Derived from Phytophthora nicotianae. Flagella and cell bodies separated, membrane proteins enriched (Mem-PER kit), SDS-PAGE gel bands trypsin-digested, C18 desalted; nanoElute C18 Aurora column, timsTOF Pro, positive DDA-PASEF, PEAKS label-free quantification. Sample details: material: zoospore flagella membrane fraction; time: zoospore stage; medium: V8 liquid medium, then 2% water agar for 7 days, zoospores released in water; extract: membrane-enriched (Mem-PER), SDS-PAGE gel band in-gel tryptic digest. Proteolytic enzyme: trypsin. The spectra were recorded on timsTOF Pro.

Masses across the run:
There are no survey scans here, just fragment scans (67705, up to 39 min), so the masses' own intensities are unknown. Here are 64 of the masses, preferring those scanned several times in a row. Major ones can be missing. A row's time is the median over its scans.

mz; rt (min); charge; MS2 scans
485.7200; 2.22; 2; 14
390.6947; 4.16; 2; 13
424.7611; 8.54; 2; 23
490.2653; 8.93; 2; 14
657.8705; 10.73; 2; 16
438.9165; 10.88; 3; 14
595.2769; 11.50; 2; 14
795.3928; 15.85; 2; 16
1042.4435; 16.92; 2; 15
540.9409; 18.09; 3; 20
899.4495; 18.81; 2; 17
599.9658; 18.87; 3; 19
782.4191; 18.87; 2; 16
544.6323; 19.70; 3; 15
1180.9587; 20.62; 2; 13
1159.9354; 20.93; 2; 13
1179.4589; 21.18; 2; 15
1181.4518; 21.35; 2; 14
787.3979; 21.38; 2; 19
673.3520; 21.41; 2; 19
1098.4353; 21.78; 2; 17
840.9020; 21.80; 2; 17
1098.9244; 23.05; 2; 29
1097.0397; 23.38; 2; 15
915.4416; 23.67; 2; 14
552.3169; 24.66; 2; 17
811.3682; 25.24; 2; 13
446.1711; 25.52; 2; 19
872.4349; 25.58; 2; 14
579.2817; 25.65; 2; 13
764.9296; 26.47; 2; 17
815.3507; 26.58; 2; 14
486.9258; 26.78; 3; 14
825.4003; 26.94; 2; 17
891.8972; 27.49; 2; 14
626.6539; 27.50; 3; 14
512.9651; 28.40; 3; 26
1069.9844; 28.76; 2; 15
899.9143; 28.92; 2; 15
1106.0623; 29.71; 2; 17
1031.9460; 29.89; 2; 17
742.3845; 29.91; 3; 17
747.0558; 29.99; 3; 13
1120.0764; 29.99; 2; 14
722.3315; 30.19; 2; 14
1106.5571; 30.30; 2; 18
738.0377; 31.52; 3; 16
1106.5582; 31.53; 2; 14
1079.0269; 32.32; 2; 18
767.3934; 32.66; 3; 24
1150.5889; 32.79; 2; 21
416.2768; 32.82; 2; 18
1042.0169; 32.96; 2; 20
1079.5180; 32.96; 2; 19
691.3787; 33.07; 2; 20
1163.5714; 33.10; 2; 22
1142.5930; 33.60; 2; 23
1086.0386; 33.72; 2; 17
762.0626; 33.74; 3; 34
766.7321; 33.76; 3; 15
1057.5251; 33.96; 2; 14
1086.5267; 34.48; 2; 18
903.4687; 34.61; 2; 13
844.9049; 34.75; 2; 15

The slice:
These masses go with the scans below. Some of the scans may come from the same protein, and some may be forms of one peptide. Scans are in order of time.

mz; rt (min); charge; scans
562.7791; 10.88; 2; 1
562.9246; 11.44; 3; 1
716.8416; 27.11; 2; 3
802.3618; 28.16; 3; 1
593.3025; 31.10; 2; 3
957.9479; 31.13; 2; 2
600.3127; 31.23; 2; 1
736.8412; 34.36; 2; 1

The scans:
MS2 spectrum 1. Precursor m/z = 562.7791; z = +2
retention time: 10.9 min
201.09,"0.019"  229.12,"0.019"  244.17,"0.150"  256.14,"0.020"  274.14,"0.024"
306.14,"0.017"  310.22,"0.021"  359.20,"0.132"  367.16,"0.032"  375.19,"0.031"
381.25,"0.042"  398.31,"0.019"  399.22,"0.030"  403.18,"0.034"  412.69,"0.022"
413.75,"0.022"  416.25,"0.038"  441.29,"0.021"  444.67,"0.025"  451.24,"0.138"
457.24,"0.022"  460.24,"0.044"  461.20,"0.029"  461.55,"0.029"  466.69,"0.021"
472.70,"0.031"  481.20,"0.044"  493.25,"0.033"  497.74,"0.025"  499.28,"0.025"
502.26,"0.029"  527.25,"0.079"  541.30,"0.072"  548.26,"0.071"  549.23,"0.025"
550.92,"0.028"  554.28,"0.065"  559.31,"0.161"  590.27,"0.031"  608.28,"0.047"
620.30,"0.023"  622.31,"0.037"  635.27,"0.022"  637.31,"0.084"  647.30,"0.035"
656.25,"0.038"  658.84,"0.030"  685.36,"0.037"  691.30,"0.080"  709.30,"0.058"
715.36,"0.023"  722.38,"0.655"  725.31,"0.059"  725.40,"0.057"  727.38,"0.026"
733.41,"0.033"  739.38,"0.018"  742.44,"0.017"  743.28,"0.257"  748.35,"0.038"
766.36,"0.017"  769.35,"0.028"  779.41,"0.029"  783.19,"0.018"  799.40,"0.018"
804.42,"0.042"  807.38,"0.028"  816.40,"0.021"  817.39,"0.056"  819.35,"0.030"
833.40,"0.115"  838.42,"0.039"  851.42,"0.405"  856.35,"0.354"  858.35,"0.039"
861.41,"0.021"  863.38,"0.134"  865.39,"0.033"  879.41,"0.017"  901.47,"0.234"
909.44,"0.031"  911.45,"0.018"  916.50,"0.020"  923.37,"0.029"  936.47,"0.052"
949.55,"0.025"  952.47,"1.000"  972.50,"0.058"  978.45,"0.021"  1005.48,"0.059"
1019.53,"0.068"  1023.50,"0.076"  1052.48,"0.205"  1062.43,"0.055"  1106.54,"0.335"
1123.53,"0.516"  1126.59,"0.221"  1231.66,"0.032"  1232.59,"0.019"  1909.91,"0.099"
Peptide: TATEYVTDPK [firm]
Peak labels: 244.17 = y2, 274.14 = b3, 460.24 = y4, 541.30 = y5-H2O, 559.31 = y5, 647.30 = b6-H2O, 722.38 = y6, 748.35 = b7-H2O, 766.36 = b7, 833.40 = y7-H2O, 851.42 = y7, 863.38 = b8-H2O, 952.47 = y8, 978.45 = b9, 1005.48 = y9-H2O, 1023.50 = y9

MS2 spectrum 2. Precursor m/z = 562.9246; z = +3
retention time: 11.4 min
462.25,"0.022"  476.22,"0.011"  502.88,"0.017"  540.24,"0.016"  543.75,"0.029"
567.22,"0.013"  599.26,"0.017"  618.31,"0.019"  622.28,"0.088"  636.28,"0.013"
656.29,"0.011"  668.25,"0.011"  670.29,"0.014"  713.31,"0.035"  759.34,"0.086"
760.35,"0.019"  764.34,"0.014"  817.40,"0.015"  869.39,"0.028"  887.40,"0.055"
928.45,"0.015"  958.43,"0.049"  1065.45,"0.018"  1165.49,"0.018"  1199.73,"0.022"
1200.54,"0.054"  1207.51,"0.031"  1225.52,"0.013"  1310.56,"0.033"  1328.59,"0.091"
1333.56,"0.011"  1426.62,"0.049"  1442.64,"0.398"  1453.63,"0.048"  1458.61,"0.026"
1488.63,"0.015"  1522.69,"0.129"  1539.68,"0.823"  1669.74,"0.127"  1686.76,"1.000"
Peptide: FPNQNQAQHC(+57.02)WTR [firm]
Peak labels: 462.25 = y3, 543.75 = y8²⁺, 622.28 = y4, 656.29 = y10-NH3²⁺, 713.31 = y11-NH3²⁺, 759.34 = y5, 869.39 = y6-H2O, 887.40 = y6, 958.43 = y7, 1200.54 = y9, 1207.51 = b10-H2O, 1225.52 = b10, 1328.59 = y10, 1442.64 = y11, 1522.69 = y12-NH3, 1539.68 = y12, 1686.76 = p

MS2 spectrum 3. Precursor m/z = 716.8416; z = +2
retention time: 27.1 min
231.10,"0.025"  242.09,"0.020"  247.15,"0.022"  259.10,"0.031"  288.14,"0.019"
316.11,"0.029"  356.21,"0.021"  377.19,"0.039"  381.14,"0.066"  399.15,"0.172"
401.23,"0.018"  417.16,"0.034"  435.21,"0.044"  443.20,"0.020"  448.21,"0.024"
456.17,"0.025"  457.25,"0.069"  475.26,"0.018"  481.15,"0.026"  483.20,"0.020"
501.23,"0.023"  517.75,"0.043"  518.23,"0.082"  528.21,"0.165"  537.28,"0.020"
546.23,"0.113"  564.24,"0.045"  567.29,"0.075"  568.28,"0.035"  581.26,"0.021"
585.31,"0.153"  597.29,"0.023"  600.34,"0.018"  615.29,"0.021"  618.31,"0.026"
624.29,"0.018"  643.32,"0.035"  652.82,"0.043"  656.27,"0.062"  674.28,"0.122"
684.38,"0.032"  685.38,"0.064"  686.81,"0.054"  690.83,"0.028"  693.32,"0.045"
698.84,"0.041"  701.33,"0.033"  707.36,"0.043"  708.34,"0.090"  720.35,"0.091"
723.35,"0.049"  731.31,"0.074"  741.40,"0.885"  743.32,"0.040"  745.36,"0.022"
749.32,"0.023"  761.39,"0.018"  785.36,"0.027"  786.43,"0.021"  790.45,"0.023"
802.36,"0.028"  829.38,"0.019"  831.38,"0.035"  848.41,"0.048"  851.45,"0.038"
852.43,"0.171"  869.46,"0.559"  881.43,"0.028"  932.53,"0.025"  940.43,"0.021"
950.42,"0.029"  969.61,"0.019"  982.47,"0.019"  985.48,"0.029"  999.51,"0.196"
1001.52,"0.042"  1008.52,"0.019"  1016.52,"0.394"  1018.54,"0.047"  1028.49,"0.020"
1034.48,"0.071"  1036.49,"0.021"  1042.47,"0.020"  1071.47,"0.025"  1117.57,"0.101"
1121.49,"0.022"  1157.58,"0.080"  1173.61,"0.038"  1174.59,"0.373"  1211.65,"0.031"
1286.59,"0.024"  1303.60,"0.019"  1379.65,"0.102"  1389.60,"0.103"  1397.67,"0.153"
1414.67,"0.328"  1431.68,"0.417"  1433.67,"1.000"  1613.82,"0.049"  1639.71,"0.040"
Peptide: EEGTFQGVQYFK [firm]
Peak labels: 231.10 = a2, 259.10 = b2, 316.11 = b3, 399.15 = b4-H2O, 417.16 = b4, 457.25 = y3, 546.23 = b5-H2O, 564.24 = b5, 568.28 = y4-NH3, 585.31 = y4, 643.32 = y11-H2O²⁺, 674.28 = b6-H2O, 684.38 = y5, 708.34 = p-NH3²⁺, 731.31 = b7-H2O, 741.40 = y6, 749.32 = b7, 852.43 = y7-NH3, 869.46 = y7, 999.51 = y8-NH3, 1016.52 = y8, 1117.57 = y9, 1121.49 = b10-H2O, 1157.58 = y10-NH3, 1174.59 = y10, 1286.59 = b11

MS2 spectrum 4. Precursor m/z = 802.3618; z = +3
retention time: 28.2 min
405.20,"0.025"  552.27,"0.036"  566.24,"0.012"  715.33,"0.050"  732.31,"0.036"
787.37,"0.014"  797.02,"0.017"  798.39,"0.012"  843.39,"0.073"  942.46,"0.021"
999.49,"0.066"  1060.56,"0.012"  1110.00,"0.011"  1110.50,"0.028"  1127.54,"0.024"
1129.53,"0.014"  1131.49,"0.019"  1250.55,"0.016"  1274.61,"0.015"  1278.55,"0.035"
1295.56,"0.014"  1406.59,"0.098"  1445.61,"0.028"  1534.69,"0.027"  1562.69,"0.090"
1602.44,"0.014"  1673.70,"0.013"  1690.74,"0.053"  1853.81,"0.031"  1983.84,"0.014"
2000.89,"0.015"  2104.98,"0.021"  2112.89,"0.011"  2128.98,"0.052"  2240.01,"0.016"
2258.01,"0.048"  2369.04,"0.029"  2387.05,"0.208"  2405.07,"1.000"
Peptide: WDEQREEGTFQGVQYFKEE [firm]
Peak labels: 405.20 = y3, 552.27 = y4, 566.24 = b9²⁺, 715.33 = y5, 732.31 = b12²⁺, 843.39 = y6, 942.46 = y7, 999.49 = y8, 1110.00 = y18²⁺, 1110.50 = y9-NH3, 1127.54 = y9, 1129.53 = b18²⁺, 1131.49 = b9, 1250.55 = a10, 1274.61 = y10, 1278.55 = b10, 1406.59 = b11, 1445.61 = b12-H2O, 1534.69 = a13, 1562.69 = b13, 1673.70 = b14-NH3, 1690.74 = b14, 1853.81 = b15, 1983.84 = b16-NH3, 2000.89 = b16, 2128.98 = b17, 2240.01 = b18-H2O, 2258.01 = b18, 2405.07 = p

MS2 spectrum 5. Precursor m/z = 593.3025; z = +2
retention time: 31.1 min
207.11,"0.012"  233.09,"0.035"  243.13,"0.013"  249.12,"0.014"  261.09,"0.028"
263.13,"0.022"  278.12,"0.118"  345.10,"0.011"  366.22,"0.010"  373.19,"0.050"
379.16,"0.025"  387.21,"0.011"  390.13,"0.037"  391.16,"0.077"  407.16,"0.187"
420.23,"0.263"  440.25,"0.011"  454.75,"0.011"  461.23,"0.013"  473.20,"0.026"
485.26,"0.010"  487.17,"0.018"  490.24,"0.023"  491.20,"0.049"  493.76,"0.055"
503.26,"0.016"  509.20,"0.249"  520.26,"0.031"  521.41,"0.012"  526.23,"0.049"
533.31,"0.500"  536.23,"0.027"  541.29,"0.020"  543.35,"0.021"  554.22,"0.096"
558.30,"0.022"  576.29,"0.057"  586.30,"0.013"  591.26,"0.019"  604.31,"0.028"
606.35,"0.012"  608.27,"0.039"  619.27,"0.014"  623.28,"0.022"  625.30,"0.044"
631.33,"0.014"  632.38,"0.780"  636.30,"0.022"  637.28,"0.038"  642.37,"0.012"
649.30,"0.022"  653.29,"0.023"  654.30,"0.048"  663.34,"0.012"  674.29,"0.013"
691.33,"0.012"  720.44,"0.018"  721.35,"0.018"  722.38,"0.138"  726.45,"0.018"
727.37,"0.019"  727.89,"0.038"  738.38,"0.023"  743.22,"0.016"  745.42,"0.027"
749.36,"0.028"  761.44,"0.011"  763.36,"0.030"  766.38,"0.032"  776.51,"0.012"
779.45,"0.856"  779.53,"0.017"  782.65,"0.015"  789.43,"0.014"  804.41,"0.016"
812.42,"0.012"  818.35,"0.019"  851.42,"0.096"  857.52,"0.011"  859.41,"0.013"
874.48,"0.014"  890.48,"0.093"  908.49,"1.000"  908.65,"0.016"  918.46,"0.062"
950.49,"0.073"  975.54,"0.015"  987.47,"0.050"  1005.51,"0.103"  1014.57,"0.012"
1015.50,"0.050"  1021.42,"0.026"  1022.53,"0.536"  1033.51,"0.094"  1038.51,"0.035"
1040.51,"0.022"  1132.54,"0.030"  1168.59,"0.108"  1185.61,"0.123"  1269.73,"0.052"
Peptide: YNEFVLC(+57.02)LK [firm]
Peak labels: 261.09 = b2-NH3, 278.12 = b2, 373.19 = internal VLC(+57.02), 379.16 = a3, 387.21 = internal LC(+57.02)L, 390.13 = b3-NH3, 407.16 = b3, 420.23 = y3, 454.75 = y7²⁺, 503.26 = y8-NH3²⁺, 520.26 = internal FVLC(+57.02), 526.23 = a4, 533.31 = y4, 554.22 = b4, 625.30 = a5, 632.38 = y5, 653.29 = b5, 738.38 = a6, 749.36 = b6-NH3, 766.38 = b6, 779.45 = y6, 890.48 = y7-H2O, 908.49 = y7, 1005.51 = y8-NH3, 1022.53 = y8

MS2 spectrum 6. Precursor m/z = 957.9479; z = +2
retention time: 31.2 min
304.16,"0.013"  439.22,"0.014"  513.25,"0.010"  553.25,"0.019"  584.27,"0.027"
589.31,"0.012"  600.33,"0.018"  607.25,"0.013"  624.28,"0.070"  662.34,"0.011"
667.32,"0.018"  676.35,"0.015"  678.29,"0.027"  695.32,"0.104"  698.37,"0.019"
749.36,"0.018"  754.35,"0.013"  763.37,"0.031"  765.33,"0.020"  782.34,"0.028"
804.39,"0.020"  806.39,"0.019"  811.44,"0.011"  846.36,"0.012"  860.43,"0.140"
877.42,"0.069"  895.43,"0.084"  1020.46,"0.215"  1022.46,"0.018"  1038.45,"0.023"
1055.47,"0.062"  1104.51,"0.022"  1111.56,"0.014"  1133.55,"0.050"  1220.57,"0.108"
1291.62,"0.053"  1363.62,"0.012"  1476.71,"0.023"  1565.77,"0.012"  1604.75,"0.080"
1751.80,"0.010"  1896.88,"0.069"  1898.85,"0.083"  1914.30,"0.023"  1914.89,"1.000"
Peptide: YFQNAASIC(+57.02)PSSWVER [firm]
Peak labels: 304.16 = y2, 589.31 = y4, 607.25 = b5-NH3, 624.28 = b5, 667.32 = a6, 676.35 = y5, 678.29 = b6-NH3, 695.32 = b6, 754.35 = a7, 763.37 = y6, 765.33 = b7-NH3, 782.34 = b7, 860.43 = y7, 877.42 = b8-H2O, 895.43 = b8, 1020.46 = y8, 1038.45 = b9-NH3, 1055.47 = b9, 1133.55 = y9, 1220.57 = y10, 1291.62 = y11, 1476.71 = y13, 1604.75 = y14, 1751.80 = y15, 1914.89 = p

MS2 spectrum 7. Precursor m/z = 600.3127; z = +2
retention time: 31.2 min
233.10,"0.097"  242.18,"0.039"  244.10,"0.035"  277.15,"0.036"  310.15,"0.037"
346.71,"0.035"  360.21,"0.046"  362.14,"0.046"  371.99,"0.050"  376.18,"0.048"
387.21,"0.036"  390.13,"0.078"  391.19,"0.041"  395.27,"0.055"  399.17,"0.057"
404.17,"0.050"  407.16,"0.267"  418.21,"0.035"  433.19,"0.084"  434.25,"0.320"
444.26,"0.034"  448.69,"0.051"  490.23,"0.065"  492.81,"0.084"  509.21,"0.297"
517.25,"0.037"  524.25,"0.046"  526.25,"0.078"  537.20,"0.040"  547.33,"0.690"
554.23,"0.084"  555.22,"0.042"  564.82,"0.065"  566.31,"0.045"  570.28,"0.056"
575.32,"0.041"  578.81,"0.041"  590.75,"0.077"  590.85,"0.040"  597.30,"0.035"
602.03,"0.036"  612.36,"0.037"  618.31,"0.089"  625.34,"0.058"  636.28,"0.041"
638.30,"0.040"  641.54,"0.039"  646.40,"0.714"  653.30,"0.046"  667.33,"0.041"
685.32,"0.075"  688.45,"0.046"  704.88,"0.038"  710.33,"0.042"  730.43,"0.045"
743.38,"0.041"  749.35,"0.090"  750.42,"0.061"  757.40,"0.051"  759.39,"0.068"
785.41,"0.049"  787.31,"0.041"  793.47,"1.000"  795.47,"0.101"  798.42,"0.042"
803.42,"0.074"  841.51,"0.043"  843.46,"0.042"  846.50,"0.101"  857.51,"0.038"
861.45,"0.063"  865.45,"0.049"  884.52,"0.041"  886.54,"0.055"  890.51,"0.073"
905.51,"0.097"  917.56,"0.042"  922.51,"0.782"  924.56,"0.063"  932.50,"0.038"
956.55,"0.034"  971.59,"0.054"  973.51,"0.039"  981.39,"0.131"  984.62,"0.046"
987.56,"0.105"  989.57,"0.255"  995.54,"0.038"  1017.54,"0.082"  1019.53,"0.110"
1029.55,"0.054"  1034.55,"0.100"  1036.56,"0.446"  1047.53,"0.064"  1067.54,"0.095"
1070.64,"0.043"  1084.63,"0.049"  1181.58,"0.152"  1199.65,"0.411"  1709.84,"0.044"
Relative to scan 5, the neutral mass is about 14.02 Da heavier. The peaks in common include scan 5's b3, b4 and b5. Shifted by that mass: scan 5's y3 to 434.25, y4 to 547.33, y5 to 646.40, y6 to 793.47, y7 to 922.51.
Peptide: YNEFVLC(+71.04)LK [fair]
Peak labels: 387.21 = internal VLC(+71.04), 390.13 = b3-NH3, 407.16 = b3, 434.25 = y3, 490.23 = internal NEFV, 537.20 = b4-NH3, 547.33 = y4, 554.23 = b4, 646.40 = y5, 653.30 = b5, 749.35 = b6-NH3, 793.47 = y6, 922.51 = y7, 1019.53 = y8-NH3, 1036.56 = y8

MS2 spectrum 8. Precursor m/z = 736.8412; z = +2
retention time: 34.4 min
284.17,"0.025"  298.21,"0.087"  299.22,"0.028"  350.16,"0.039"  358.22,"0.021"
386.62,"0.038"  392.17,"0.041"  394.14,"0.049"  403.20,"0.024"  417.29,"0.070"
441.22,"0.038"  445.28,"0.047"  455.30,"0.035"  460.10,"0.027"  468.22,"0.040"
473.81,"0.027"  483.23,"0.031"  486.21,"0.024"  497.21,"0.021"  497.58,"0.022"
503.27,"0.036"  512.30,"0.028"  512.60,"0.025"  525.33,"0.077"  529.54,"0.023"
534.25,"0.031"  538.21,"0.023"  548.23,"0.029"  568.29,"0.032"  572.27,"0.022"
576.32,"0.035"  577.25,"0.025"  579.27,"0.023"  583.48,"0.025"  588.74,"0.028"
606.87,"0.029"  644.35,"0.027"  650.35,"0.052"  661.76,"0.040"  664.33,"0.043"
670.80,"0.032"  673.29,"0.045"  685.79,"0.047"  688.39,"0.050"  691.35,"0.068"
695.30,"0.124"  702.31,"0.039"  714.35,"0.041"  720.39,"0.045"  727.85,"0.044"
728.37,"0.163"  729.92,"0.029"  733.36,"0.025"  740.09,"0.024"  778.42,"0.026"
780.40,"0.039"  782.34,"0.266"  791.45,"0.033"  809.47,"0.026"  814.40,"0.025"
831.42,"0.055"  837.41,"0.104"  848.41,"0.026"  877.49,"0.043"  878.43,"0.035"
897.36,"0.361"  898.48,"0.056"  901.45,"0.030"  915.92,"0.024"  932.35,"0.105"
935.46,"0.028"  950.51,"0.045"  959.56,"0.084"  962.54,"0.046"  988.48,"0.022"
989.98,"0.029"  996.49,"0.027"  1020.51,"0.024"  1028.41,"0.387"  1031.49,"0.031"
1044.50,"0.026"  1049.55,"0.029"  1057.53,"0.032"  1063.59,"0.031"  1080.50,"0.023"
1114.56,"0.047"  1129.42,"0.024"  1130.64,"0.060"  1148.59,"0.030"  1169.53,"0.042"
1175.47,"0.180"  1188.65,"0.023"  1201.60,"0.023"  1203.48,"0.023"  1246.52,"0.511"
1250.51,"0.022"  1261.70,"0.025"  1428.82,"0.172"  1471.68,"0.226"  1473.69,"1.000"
Peptide: LIAFMDSFEDER [firm]
Peak labels: 298.21 = b3, 394.14 = internal FMD, 417.29 = a4, 445.28 = b4, 548.23 = y4, 576.32 = b5, 691.35 = b6, 695.30 = y5, 727.85 = p-H2O²⁺, 782.34 = y6, 897.36 = y7, 1028.41 = y8, 1169.53 = b10, 1175.47 = y9, 1246.52 = y10

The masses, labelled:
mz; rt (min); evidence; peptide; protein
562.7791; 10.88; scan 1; TATEYVTDPK; FYVE-type domain-containing protein (W2GMZ8)
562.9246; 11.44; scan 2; FPNQNQAQHC(+57.02)WTR; Cytochrome c oxidase subunit 6b-1 (W2N0S8)
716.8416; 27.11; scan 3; EEGTFQGVQYFK; Cytochrome c oxidase subunit 6b-1 (W2N0S8)
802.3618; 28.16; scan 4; WDEQREEGTFQGVQYFKEE; Cytochrome c oxidase subunit 6b-1 (W2N0S8)
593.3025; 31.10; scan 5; YNEFVLC(+57.02)LK; Cytochrome c oxidase subunit 6b-1 (W2N0S8)
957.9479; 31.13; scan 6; YFQNAASIC(+57.02)PSSWVER; Cytochrome c oxidase subunit 6b-1 (W2N0S8)
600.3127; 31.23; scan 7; YNEFVLC(+71.04)LK (uncertain); Cytochrome c oxidase subunit 6b-1 (W2N0S8), if the peptide is right
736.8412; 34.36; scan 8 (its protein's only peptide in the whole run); LIAFMDSFEDER; SF-assemblin (A0A0W8BXK7) (rests on one peptide)

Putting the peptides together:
- Scans 2, 3, 4, 5 and 6: 5 peptides of Cytochrome c oxidase subunit 6b-1 (AM587_10004583, W2N0S8). These scans cover residues 17-38 and 50-84 of its 84 residues. Scan 7 may belong here too.